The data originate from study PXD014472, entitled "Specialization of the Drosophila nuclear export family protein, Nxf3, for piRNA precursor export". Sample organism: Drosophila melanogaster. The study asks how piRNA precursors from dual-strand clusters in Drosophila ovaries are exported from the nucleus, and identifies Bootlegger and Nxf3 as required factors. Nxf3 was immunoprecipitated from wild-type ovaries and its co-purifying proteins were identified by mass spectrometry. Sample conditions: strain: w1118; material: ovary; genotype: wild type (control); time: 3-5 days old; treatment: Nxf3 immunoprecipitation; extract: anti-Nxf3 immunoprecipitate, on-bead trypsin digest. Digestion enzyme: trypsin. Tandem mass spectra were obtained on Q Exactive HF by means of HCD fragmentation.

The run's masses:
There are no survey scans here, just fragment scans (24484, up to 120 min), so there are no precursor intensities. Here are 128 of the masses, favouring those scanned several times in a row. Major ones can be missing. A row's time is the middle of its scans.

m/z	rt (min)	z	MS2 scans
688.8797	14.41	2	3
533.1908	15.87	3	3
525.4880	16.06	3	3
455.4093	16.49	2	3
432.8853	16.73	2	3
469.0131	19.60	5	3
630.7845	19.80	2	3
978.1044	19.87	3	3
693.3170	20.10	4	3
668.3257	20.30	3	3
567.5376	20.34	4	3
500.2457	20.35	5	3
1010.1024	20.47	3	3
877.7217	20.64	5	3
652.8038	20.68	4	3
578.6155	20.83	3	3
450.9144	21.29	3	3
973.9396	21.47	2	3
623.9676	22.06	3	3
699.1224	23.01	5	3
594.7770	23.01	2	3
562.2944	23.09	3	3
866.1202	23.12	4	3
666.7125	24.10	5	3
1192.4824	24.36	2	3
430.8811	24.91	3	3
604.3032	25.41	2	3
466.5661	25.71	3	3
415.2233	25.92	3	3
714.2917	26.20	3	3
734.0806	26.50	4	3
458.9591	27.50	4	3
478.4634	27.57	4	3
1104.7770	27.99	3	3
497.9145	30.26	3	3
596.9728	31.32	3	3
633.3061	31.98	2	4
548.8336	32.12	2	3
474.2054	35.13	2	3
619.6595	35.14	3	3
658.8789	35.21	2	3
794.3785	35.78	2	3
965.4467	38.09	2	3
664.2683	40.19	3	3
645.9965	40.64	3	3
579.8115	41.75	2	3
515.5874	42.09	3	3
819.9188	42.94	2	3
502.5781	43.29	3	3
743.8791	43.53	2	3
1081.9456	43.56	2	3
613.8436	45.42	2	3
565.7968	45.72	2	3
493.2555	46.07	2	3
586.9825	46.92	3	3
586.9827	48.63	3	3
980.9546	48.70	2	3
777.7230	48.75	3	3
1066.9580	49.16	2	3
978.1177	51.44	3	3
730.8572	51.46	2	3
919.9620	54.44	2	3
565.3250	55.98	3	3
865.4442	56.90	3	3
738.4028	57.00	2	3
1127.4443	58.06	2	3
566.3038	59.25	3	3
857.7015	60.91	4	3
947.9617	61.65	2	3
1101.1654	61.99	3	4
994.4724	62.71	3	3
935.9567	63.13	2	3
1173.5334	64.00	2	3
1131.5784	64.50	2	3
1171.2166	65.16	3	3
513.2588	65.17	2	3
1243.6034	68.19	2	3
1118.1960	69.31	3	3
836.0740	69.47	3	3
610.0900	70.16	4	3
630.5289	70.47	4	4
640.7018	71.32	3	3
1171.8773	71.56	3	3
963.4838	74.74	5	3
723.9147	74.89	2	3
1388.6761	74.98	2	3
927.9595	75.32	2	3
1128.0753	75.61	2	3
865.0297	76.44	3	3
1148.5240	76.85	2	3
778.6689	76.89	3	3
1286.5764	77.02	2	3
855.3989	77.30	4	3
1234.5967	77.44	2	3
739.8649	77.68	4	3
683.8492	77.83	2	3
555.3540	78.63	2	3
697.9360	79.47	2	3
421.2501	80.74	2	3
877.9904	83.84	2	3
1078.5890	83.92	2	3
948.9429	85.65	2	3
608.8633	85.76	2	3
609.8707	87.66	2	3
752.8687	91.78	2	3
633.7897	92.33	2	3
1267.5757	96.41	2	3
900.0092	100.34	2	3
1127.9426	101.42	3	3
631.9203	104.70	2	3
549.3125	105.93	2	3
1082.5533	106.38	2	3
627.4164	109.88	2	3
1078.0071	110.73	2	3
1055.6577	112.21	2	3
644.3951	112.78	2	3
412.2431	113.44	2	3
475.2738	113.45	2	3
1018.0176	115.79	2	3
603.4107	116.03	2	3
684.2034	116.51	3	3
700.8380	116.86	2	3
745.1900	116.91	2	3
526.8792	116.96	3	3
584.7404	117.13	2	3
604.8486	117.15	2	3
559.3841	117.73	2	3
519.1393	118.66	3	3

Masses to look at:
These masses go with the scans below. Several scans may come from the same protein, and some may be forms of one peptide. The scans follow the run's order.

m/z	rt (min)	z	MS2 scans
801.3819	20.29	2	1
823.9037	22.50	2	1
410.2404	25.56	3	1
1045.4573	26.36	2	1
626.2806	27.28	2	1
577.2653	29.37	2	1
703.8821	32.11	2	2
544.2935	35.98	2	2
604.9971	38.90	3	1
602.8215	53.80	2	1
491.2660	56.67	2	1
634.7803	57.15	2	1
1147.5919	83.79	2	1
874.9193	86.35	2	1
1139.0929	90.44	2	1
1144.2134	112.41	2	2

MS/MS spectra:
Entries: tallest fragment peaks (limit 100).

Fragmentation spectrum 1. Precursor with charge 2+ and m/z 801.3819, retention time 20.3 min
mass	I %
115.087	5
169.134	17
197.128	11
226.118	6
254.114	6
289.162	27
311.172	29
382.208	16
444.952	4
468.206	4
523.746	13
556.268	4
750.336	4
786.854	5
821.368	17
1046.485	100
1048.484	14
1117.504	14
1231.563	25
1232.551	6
Suggested sequence: SSPVNAPQASTASDNR
Conf.: 0.90
Source protein: 3-phosphoinositide-dependent protein kinase 1 (Pdk1, Q9W0V1)
Labelled peaks: 169.134: internal PV-CO, 197.128: internal PV, 226.118: internal PQ, 254.114: b3-H2O, 289.162: y2, 311.172: internal PVN, 382.208: internal PVNA, 468.206: b5-NH3, 523.746: y10++, 556.268: b6, 750.336: y7, 821.368: y8, 1046.485: y10, 1231.563: y12

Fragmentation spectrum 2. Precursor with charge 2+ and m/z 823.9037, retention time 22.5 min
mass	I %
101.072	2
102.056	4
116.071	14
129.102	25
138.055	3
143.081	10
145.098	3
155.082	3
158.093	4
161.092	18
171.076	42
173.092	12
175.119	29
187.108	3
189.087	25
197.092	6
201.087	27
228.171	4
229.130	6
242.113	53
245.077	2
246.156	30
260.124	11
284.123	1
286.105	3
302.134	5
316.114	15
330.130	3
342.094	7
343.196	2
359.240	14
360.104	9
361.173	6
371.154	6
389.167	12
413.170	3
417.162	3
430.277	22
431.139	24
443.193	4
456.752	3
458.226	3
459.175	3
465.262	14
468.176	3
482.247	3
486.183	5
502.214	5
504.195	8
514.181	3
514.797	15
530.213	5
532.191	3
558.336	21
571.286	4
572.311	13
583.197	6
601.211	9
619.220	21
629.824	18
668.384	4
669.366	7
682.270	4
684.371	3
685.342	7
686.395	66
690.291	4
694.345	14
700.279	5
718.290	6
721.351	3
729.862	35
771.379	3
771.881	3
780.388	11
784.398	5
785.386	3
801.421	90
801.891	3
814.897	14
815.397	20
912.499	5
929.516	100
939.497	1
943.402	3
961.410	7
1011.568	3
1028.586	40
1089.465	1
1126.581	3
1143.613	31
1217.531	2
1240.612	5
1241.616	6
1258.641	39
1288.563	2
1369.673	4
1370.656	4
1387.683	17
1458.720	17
Suggested sequence: STAEDDVKDQQAIAR
Conf.: 0.99
Source protein: LD23647p (Dmel\CG5787, Q9VK59)
Labelled peaks: 101.072: imm Q, 102.056: imm E, 145.098: internal TA-CO, 155.082: internal TA-H2O, 158.093: y1-NH3, 161.092: a2, 171.076: b2-H2O, 173.092: internal TA, 175.119: y1, 189.087: b2, 201.087: internal AE, 228.171: internal VK, 229.130: y2-NH3, 242.113: b3-H2O, 245.077: internal ED, 246.156: y2, 260.124: b3, 284.123: internal TAE-H2O, 302.134: internal TAE, 316.114: internal AED, 330.130: internal DDV, 342.094: internal EDD-H2O, 343.196: internal DVK, 359.240: y3, 360.104: internal EDD, 361.173: a4, 371.154: b4-H2O, 389.167: b4, 417.162: internal TAED, 430.277: y4, 431.139: internal AEDD, 456.752: y8-NH3++, 458.226: internal DDVK, 459.175: internal EDDV, 465.262: y8++, 486.183: b5-H2O, 504.195: b5, 514.797: y9++, 558.336: y5, 572.311: y10++, 601.211: b6-H2O, 619.220: b6, 629.824: y11++, 669.366: y6-NH3, 685.342: y12-H2O++, 686.395: y6, 690.291: a7, 694.345: y12++, 700.279: b7-H2O, 718.290: b7, 721.351: y13-NH3++, 729.862: y13++, 771.379: y14-H2O++, 771.881: y14-NH3++, 780.388: y14++, 784.398: y7-NH3, 801.421: y7, 814.897: precursor-H2O++, 815.397: precursor-NH3++, 912.499: y8-NH3, 929.516: y8, 943.402: b9-H2O, 961.410: b9, 1011.568: y9-NH3, 1028.586: y9, 1089.465: b10, 1126.581: y10-NH3, 1143.613: y10, 1217.531: b11, 1241.616: y11-NH3, 1258.641: y11, 1288.563: b12, 1369.673: y12-H2O, 1370.656: y12-NH3, 1387.683: y12, 1458.720: y13

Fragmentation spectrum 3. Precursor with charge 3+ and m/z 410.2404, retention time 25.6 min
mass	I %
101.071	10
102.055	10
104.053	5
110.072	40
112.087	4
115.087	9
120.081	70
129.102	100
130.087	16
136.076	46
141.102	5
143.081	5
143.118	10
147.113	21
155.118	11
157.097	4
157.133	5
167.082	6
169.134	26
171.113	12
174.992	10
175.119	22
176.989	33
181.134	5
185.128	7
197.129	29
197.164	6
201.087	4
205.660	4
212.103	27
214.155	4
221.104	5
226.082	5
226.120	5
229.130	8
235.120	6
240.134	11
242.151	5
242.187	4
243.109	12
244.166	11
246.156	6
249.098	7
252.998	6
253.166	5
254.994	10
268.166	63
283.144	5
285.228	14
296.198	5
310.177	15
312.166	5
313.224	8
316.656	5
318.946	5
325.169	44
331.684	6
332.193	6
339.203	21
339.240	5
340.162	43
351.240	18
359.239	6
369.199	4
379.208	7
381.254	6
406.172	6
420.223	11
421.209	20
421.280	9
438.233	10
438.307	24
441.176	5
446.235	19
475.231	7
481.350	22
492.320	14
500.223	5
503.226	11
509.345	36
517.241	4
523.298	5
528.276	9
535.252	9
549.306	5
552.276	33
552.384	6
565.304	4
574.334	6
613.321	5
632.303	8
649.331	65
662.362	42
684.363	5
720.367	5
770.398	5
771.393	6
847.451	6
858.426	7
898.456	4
Suggested sequence: KLPVAAPNQYK
Conf.: 0.99
Source protein: LD23647p (Dmel\CG5787, Q9VK59)
Labelled peaks: 101.071: imm Q, 129.102: y1-H2O, 130.087: y1-NH3, 136.076: imm Y, 147.113: y1, 240.134: internal AAP, 242.151: internal VAA, 242.187: b2, 268.166: internal PVA, 310.177: y2, 316.656: y5-NH3++, 325.169: y5++, 339.203: internal PVAA, 339.240: b3, 340.162: internal PNQ, 406.172: internal NQY, 420.223: y3-H2O, 421.209: y3-NH3, 421.280: b4-NH3, 438.233: y3, 438.307: b4, 481.350: a5, 492.320: b5-NH3, 503.226: internal PNQY, 509.345: b5, 535.252: y4-NH3, 552.276: y4, 632.303: y5-NH3, 649.331: y5, 720.367: y6
Apparently also in the isolation window: VATPSSALMHGR, 3+, precursor 409.55. Ions: 171.113: b2, 175.119: y1, 369.199: y3, 613.321: y5, 684.363: y6, 771.393: y7, 858.426: y8

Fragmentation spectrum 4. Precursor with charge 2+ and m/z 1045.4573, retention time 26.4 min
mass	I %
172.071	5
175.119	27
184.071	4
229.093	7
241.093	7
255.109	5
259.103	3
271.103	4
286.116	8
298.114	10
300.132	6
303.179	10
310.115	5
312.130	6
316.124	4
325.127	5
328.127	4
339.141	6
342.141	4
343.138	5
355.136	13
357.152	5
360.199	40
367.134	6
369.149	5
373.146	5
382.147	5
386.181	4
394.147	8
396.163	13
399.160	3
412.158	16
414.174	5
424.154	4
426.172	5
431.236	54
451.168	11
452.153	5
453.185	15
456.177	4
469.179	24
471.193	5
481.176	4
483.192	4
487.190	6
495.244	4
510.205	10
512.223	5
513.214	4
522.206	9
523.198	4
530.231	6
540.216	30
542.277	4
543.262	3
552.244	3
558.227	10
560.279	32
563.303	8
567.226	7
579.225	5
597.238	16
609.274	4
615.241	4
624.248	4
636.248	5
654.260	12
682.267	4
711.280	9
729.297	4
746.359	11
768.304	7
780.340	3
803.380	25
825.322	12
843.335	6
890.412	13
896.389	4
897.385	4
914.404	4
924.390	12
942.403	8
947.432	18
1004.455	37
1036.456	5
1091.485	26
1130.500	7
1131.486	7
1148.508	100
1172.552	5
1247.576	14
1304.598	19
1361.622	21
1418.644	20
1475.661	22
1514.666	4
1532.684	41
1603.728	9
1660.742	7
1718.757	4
Suggested sequence: SGGGGGGGAGGGGGVGSGGSGWEAGQR
Conf.: 0.99
Source protein: LD23647p (Dmel\CG5787, Q9VK59)
Labelled peaks: 172.071: internal GGG, 175.119: y1, 184.071: b3-H2O, 229.093: internal GGGG, 241.093: b4-H2O, 259.103: b4, 298.114: b5-H2O, 303.179: y2, 316.124: b5, 355.136: b6-H2O, 360.199: y3, 373.146: b6, 412.158: b7-H2O, 431.236: y4, 469.179: b8-H2O, 487.190: b8, 530.231: a9, 540.216: b9-H2O, 558.227: b9, 560.279: y5, 597.238: b10-H2O, 654.260: b11-H2O, 711.280: b12-H2O, 729.297: b12, 746.359: y6, 768.304: b13-H2O, 803.380: y7, 825.322: b14-H2O, 843.335: b14, 890.412: y8, 914.404: a15, 924.390: b15-H2O, 942.403: b15, 947.432: y9, 1004.455: y10, 1036.456: precursor-H2O++, 1091.485: y11, 1130.500: y12-H2O, 1131.486: y12-NH3, 1148.508: y12, 1247.576: y13, 1304.598: y14, 1361.622: y15, 1418.644: y16, 1475.661: y17, 1514.666: y18-H2O, 1532.684: y18, 1603.728: y19, 1660.742: y20

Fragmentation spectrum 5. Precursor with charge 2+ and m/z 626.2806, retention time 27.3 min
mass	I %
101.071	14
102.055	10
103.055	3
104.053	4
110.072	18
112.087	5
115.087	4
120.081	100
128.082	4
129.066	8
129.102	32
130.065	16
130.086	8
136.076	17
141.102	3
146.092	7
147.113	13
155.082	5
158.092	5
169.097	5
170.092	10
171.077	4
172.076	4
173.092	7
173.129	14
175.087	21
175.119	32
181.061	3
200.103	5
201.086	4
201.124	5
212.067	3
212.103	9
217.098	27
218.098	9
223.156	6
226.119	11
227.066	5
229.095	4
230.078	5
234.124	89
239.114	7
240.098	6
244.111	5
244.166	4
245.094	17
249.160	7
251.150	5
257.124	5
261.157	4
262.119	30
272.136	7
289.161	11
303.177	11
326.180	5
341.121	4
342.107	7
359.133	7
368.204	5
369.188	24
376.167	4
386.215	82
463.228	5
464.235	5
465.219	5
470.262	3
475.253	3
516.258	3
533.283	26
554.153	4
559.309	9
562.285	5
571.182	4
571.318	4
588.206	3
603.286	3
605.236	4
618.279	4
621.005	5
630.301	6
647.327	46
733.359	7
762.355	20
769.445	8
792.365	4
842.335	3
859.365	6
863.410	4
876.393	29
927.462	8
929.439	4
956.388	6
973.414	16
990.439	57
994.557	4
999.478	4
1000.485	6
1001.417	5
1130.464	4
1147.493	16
Suggested sequence: NFNNDNFPNR
Conf.: 0.99
Source protein: LD23647p (Dmel\CG5787, Q9VK59)
Labelled peaks: 112.087: imm R-NH3, 120.081: imm F, 158.092: y1-NH3, 175.119: y1, 212.103: internal PN, 229.095: internal NN, 230.078: internal ND, 234.124: a2, 244.111: b2-H2O, 245.094: b2-NH3, 262.119: b2, 272.136: y2-NH3, 289.161: y2, 359.133: b3-NH3, 368.204: y3-H2O, 369.188: y3-NH3, 386.215: y3, 516.258: y4-NH3, 533.283: y4, 588.206: b5-NH3, 605.236: b5, 630.301: y5-NH3, 647.327: y5, 762.355: y6, 859.365: y7-NH3, 876.393: y7, 973.414: y8-NH3, 990.439: y8

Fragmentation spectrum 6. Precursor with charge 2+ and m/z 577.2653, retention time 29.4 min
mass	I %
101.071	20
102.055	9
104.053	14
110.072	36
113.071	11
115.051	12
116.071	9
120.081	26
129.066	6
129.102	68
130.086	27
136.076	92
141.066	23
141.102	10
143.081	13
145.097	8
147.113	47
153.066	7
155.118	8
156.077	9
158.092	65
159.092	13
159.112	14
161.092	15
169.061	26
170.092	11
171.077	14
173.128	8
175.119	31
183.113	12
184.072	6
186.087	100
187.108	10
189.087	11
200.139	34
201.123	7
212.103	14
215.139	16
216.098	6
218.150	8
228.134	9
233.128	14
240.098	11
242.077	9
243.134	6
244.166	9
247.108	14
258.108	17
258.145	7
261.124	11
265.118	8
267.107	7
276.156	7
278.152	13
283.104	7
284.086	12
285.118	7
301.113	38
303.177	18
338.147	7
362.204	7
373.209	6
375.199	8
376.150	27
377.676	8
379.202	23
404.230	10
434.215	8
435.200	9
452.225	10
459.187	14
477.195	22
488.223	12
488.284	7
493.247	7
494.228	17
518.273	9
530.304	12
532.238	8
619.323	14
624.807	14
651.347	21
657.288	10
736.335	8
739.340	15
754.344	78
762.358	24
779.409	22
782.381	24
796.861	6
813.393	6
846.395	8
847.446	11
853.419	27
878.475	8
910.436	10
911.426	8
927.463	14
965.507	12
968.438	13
Suggested sequence: NADVPYDTMK
Conf.: 0.99
Source protein: LD23647p (Dmel\CG5787, Q9VK59)
Labelled peaks: 104.053: imm M, 129.102: y1-H2O, 130.086: y1-NH3, 136.076: imm Y, 147.113: y1, 158.092: a2, 169.061: b2-NH3, 186.087: b2, 261.124: y2-NH3, 278.152: y2, 283.104: b3-H2O, 284.086: b3-NH3, 301.113: b3, 376.150: internal PYD, 377.676: y6++, 379.202: y3, 477.195: internal PYDT, 494.228: y4, 657.288: y5, 736.335: y6-H2O, 754.344: y6, 853.419: y7, 968.438: y8

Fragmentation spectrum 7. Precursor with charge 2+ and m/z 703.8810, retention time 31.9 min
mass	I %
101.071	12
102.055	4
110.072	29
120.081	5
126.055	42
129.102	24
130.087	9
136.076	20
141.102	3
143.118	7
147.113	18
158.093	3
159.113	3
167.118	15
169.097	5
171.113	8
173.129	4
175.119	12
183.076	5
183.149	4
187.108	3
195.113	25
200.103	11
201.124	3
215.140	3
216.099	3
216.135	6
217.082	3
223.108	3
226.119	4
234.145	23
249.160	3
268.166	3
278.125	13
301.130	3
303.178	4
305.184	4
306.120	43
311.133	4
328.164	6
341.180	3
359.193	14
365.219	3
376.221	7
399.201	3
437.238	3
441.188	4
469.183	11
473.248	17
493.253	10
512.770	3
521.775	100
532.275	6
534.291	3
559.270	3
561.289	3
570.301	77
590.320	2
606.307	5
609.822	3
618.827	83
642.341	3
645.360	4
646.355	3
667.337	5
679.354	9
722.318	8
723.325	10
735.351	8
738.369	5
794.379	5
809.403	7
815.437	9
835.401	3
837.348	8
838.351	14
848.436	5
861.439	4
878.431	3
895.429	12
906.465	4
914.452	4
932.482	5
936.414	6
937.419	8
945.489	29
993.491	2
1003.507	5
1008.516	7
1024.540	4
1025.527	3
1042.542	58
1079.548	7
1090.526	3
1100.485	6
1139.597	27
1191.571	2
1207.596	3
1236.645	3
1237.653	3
Suggested sequence: VAPPPPLETEAASK
Conf.: 0.99
Source protein: LD23647p (Dmel\CG5787, Q9VK59)
Labelled peaks: 102.055: imm E, 129.102: y1-H2O, 130.087: y1-NH3, 141.102: internal AP-CO, 143.118: a2, 147.113: y1, 167.118: internal PP-CO, 169.097: internal AP, 171.113: b2, 195.113: internal PP, 216.135: y2-H2O, 234.145: y2, 268.166: b3, 305.184: y3, 359.193: y4-NH3, 365.219: b4, 376.221: y4, 437.238: internal PPLE, 473.248: y9++, 512.770: y10-H2O++, 521.775: y10++, 534.291: internal PPPLE, 570.301: y11++, 606.307: y6, 609.822: y12-H2O++, 618.827: y12++, 735.351: y7, 848.436: y8, 945.489: y9, 1024.540: y10-H2O, 1042.542: y10, 1139.597: y11, 1236.645: y12, 1237.653: y12 isotope

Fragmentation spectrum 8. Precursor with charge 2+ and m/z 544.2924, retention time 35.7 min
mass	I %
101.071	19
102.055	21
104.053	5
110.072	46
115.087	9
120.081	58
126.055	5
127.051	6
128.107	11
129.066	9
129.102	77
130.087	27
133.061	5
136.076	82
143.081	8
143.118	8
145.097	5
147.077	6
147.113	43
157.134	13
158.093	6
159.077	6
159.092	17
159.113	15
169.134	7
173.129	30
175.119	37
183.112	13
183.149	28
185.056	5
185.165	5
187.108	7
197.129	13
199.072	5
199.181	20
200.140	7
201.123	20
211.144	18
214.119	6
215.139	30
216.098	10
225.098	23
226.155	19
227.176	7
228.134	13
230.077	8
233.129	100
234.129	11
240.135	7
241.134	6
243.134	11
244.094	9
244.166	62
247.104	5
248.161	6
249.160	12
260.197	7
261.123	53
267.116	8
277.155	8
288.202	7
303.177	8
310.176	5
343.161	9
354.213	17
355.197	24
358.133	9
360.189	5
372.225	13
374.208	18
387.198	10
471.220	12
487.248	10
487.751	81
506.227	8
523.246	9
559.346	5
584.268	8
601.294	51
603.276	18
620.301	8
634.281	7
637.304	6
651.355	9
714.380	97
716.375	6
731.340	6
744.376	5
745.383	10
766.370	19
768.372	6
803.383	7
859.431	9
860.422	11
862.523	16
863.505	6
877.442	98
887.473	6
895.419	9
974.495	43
Suggested sequence: IPYLNDQPK
Conf.: 0.99
Source protein: LD23647p (Dmel\CG5787, Q9VK59)
Labelled peaks: 101.071: imm Q, 129.102: y1-H2O, 130.087: y1-NH3, 136.076: imm Y, 147.113: y1, 183.149: a2, 211.144: b2, 226.155: y2-H2O, 244.166: y2, 343.161: internal LND, 354.213: y3-H2O, 355.197: y3-NH3, 358.133: internal NDQ, 372.225: y3, 374.208: b3, 471.220: internal LNDQ, 487.248: y4, 487.751: y8++, 506.227: internal YLND, 584.268: y5-NH3, 601.294: y5, 603.276: internal PYLND, 714.380: y6, 731.340: internal PYLNDQ, 859.431: y7-H2O, 860.422: y7-NH3, 877.442: y7, 974.495: y8

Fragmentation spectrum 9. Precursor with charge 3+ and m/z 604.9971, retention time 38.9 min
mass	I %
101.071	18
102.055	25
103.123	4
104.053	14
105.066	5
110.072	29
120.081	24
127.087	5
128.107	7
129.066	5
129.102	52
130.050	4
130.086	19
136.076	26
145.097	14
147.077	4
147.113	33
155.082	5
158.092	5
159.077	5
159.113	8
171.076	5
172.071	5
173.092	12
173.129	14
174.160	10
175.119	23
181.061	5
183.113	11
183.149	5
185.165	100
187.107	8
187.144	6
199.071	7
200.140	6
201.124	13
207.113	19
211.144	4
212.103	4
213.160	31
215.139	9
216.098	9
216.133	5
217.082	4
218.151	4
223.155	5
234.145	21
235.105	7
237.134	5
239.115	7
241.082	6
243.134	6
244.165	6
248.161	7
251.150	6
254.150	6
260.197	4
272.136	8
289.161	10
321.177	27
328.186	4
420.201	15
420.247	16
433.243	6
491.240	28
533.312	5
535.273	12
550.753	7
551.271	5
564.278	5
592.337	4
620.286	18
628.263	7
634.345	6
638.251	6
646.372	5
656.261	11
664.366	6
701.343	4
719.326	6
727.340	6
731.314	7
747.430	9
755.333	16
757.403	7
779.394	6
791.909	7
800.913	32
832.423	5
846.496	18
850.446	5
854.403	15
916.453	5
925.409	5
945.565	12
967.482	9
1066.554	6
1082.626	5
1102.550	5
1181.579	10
Suggested sequence: unknown

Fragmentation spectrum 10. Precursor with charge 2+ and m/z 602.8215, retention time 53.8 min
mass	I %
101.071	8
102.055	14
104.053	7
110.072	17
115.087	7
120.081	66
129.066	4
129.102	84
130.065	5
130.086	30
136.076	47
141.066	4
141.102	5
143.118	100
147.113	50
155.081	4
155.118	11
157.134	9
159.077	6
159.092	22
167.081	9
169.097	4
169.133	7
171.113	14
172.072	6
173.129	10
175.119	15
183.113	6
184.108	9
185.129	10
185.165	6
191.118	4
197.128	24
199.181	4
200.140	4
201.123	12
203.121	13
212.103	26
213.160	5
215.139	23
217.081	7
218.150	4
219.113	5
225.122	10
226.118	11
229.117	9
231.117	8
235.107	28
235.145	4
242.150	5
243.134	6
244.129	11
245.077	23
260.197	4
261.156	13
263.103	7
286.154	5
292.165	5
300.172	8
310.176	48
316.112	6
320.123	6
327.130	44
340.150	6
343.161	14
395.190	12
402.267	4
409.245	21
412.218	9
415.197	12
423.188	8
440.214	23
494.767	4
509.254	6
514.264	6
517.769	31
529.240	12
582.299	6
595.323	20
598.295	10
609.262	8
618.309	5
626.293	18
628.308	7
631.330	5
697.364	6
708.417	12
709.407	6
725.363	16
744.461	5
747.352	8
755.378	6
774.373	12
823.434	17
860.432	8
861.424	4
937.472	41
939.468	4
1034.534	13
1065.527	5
Suggested sequence: GIPNDLWVYK
Conf.: 0.99
Source protein: LD23647p (Dmel\CG5787, Q9VK59)
Labelled peaks: 129.102: y1-H2O, 130.086: y1-NH3, 136.076: imm Y, 143.118: a2, 147.113: y1, 159.092: imm W, 171.113: b2, 292.165: y2-H2O, 310.176: y2, 327.130: internal PND, 343.161: internal NDL, 409.245: y3, 412.218: y6++, 415.197: internal DLW, 440.214: internal IPND, 509.254: y8-NH3++, 514.264: internal DLWV, 517.769: y8++, 529.240: internal NDLW, 595.323: y4, 626.293: internal PNDLW, 725.363: internal PNDLWV, 823.434: y6, 937.472: y7, 1034.534: y8

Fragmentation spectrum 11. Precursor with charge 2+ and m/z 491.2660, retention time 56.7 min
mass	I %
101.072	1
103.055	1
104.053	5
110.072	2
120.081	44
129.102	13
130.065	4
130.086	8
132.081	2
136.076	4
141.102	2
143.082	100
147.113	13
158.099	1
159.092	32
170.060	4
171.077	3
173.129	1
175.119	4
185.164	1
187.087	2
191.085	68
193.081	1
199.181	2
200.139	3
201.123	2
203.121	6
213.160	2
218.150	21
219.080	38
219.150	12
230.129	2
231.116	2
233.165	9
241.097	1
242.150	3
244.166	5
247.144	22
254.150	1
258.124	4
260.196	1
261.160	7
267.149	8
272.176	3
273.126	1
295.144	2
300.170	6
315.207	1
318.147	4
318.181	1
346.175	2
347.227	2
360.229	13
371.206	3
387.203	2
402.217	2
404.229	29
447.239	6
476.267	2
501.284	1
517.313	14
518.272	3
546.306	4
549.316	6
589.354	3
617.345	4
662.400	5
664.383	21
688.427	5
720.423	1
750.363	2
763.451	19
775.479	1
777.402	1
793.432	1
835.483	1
Suggested sequence: SMVFLWAK
Conf.: 0.99
Source protein: LD23647p (Dmel\CG5787, Q9VK59)
Labelled peaks: 104.053: imm M, 120.081: imm F, 129.102: y1-H2O, 130.086: y1-NH3, 147.113: y1, 159.092: imm W, 191.085: a2, 200.139: y2-H2O, 201.123: y2-NH3, 203.121: internal MV-CO, 218.150: y2, 219.080: b2, 219.150: internal VF-CO, 230.129: internal WA-CO, 231.116: internal MV, 233.165: internal FL-CO, 247.144: internal VF, 258.124: internal WA, 261.160: internal FL, 272.176: internal LW-CO, 300.170: internal LW, 318.147: b3, 360.229: internal VFL, 371.206: internal LWA, 387.203: y3-NH3, 404.229: y3, 447.239: internal FLW, 517.313: y4, 546.306: internal VFLW, 664.383: y5, 763.451: y6

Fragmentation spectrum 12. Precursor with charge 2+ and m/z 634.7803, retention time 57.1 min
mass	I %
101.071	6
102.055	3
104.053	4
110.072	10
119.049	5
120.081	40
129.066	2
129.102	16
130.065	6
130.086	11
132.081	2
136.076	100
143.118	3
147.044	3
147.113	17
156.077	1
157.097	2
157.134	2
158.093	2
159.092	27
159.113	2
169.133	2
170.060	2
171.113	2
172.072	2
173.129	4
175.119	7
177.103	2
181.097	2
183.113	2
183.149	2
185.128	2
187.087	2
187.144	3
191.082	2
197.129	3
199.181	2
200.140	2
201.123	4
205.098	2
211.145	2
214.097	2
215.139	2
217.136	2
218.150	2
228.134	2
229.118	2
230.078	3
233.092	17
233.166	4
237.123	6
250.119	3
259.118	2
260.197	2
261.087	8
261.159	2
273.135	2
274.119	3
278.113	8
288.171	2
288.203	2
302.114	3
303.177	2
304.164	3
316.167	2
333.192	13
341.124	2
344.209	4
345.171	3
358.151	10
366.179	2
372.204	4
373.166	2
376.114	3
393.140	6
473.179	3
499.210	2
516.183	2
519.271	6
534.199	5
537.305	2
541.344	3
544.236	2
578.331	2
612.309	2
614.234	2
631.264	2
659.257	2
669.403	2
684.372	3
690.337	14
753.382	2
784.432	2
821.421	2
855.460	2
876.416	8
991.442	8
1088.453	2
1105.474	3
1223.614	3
Suggested sequence: YNDWGNWWK
Conf.: 0.99
Source protein: LD23647p (Dmel\CG5787, Q9VK59)
Labelled peaks: 129.102: y1-H2O, 130.086: y1-NH3, 136.076: imm Y, 147.113: y1, 159.092: imm W, 172.072: internal GN, 230.078: internal ND, 250.119: a2, 261.087: b2-NH3, 274.119: internal DW-CO, 278.113: b2, 302.114: internal DW, 316.167: y2-NH3, 333.192: y2, 345.171: internal WW-CO, 358.151: internal WGN, 373.166: internal WW, 376.114: b3-NH3, 393.140: b3, 473.179: internal NDWG, 519.271: y3, 544.236: y8-H2O++, 690.337: y5, 876.416: y6, 991.442: y7, 1088.453: y8-NH3

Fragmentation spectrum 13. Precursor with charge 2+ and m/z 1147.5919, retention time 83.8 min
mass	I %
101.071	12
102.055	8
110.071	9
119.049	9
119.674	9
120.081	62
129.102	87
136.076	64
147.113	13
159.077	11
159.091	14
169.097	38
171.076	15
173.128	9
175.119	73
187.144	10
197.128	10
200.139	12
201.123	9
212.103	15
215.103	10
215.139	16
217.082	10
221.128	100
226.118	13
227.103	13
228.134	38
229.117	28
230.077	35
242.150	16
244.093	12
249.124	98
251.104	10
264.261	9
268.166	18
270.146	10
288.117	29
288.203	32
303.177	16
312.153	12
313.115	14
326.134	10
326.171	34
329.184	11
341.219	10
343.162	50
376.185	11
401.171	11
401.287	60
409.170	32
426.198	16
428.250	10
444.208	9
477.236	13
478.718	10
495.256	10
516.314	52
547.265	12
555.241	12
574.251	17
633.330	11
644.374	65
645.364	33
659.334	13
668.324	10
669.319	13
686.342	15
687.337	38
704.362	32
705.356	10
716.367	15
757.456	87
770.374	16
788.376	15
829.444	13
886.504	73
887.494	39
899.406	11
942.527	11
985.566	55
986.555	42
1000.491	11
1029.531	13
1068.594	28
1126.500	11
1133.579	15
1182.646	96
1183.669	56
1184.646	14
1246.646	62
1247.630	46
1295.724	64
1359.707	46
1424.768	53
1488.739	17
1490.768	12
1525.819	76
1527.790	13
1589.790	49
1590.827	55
Suggested sequence: TFLDNLTELNM(ox)VEIQDIIR as its M+1 isotope
Conf.: 0.95
Competing matches: TFLDNLTELN(deam)M(ox)VEIQDIIR (0.05)
Source protein: LD23647p (Dmel\CG5787, Q9VK59)
Labelled peaks under the best match: 101.071: imm Q, 102.055: imm E, 120.081: imm F, 175.119: y1, 221.128: a2, 249.124: b2, 288.203: y2, 329.184: internal NLT, 343.162: internal LDN, 376.185: internal FLD, 401.287: y3, 444.208: internal DNLT, 477.236: b4, 516.314: y4, 574.251: b5-NH3, 644.374: y5, 687.337: b6-NH3, 704.362: b6, 757.456: y6, 788.376: b7-NH3, 886.504: y7, 985.566: y8, 1029.531: b9-H2O, 1182.646: y10-CH4SO, 1246.646: y10, 1295.724: y11-CH4SO, 1424.768: y12-CH4SO, 1525.819: y13-CH4SO

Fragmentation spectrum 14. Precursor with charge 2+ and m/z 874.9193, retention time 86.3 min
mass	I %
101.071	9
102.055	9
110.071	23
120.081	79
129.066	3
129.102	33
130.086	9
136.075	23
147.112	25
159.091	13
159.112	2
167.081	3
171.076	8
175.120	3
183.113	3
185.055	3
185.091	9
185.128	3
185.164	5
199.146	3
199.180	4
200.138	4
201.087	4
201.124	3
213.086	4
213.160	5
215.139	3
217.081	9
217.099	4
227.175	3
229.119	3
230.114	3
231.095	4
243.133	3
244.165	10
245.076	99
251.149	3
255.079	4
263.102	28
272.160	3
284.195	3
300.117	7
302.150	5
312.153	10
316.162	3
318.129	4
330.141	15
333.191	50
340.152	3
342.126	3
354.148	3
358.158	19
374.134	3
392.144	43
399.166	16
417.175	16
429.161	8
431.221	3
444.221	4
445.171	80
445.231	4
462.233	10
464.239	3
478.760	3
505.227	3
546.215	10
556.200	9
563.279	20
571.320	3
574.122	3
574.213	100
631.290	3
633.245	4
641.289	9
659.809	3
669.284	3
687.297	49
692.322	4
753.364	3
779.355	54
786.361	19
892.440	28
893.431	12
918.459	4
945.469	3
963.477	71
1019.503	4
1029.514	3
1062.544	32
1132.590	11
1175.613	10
Suggested sequence: (pyro)-QAFDELVAISETEWK
Conf.: 0.90
Source protein: LD23647p (Dmel\CG5787, Q9VK59)
Labelled peaks: 101.071: imm Q, 102.055: imm E, 120.081: imm F, 129.102: y1-H2O, 130.086: y1-NH3, 147.112: y1, 159.091: imm W, 183.113: internal IS-H2O, 185.128: internal AI, 185.164: internal LV-CO, 201.124: internal IS, 213.086: internal ET-H2O, 213.160: internal LV, 215.139: internal EL-CO, 217.081: internal SE, 231.095: internal ET, 243.133: internal EL, 245.076: internal DE, 263.102: internal FD, 272.160: internal AIS, 284.195: internal LVA, 300.117: internal SET-H2O, 302.150: a3, 316.162: y2-NH3, 318.129: internal SET, 330.141: b3, 333.191: y2, 340.152: internal DEL-H2O, 358.158: internal DEL, 374.134: internal FDE-H2O, 392.144: internal FDE, 417.175: a4, 444.221: y3-H2O, 445.171: b4, 462.233: y3, 505.227: internal FDEL, 546.215: a5, 556.200: b5-H2O, 563.279: y4, 574.213: b5, 669.284: b6-H2O, 687.297: b6, 692.322: y5, 779.355: y6, 786.361: b7, 892.440: y7, 945.469: y8-H2O, 963.477: y8, 1062.544: y9

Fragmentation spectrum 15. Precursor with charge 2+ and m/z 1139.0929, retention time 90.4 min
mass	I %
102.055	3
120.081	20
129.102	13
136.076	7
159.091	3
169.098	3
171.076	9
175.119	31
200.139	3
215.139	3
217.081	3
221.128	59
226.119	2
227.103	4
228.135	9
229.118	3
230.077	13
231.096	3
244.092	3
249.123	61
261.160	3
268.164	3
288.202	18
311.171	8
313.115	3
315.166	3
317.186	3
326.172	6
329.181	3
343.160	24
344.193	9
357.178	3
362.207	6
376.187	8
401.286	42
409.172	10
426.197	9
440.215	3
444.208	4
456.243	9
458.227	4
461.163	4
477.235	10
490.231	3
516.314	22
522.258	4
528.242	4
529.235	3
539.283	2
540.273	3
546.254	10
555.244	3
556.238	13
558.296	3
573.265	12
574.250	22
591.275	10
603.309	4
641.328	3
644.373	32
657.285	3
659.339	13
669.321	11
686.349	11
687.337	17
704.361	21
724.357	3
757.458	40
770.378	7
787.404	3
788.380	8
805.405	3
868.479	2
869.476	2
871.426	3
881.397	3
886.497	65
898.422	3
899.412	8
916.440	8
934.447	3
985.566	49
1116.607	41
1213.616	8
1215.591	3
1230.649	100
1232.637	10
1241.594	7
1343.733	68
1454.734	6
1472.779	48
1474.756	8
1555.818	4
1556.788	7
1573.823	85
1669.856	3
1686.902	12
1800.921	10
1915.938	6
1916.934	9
Suggested sequence: TFLDNLTELNMVEIQDIIR
Conf.: 0.99
Source protein: LD23647p (Dmel\CG5787, Q9VK59)
Labelled peaks: 102.055: imm E, 120.081: imm F, 175.119: y1, 200.139: internal NL-CO, 215.139: internal LT, 221.128: a2, 228.135: internal NL, 229.118: internal LD, 230.077: internal DN, 231.096: internal TE, 244.092: internal QD, 249.123: b2, 261.160: internal FL, 288.202: y2, 311.171: internal NLT-H2O, 329.181: internal NLT, 343.160: internal LDN, 344.193: b3-H2O, 357.178: internal ELN, 362.207: b3, 376.187: internal FLD, 401.286: y3, 444.208: internal DNLT, 456.243: internal LDNL, 458.227: internal NLTE, 477.235: b4, 490.231: internal FLDN, 516.314: y4, 573.265: b5-H2O, 574.250: b5-NH3, 591.275: b5, 644.373: y5, 686.349: b6-H2O, 687.337: b6-NH3, 704.361: b6, 757.458: y6, 787.404: y13++, 788.380: b7-NH3, 805.405: b7, 868.479: y7-H2O, 869.476: y7-NH3, 886.497: y7, 916.440: b8-H2O, 934.447: b8, 985.566: y8, 1116.607: y9, 1213.616: y10-NH3, 1230.649: y10, 1343.733: y11, 1472.779: y12, 1555.818: y13-H2O, 1556.788: y13-NH3, 1573.823: y13, 1686.902: y14

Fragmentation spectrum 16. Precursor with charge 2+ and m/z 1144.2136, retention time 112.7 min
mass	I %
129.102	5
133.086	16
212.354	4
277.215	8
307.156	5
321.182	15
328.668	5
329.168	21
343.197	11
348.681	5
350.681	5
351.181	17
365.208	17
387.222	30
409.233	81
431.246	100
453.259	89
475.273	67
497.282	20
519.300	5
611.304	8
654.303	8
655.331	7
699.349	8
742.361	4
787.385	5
Suggested sequence: no peptide assigned

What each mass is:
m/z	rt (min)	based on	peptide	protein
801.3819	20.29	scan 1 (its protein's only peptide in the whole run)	SSPVNAPQASTASDNR	Pdk1 (rests on one peptide)
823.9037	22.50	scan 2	STAEDDVKDQQAIAR	LD23647p (Q9VK59)
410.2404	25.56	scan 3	KLPVAAPNQYK	LD23647p (Q9VK59)
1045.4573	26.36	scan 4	SGGGGGGGAGGGGGVGSGGSGWEAGQR	LD23647p (Q9VK59)
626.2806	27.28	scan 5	NFNNDNFPNR	LD23647p (Q9VK59)
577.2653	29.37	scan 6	NADVPYDTMK	LD23647p (Q9VK59)
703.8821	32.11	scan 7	VAPPPPLETEAASK	LD23647p (Q9VK59)
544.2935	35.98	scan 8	IPYLNDQPK	LD23647p (Q9VK59)
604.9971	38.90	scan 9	unlabelled	-
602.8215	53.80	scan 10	GIPNDLWVYK	LD23647p (Q9VK59)
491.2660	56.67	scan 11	SMVFLWAK	LD23647p (Q9VK59)
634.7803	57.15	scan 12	YNDWGNWWK	LD23647p (Q9VK59)
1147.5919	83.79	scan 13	TFLDNLTELNM(ox)VEIQDIIR as its M+1 isotope	LD23647p (Q9VK59)
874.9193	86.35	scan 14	(pyro)-QAFDELVAISETEWK	LD23647p (Q9VK59)
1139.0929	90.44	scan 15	TFLDNLTELNMVEIQDIIR	LD23647p (Q9VK59)
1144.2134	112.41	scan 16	unlabelled	-

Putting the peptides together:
- Scans 2, 3, 4, 5, 6, 7, 8, 10, 11, 12, 13, 14 and 15: 12 peptides of LD23647p (Dmel\CG5787, Q9VK59). These scans cover residues 249-258, 426-452, 524-534, 653-666, 687-695, 774-782, 834-843, 852-880, 883-890, 899-913 and 926-940 of its 950 residues.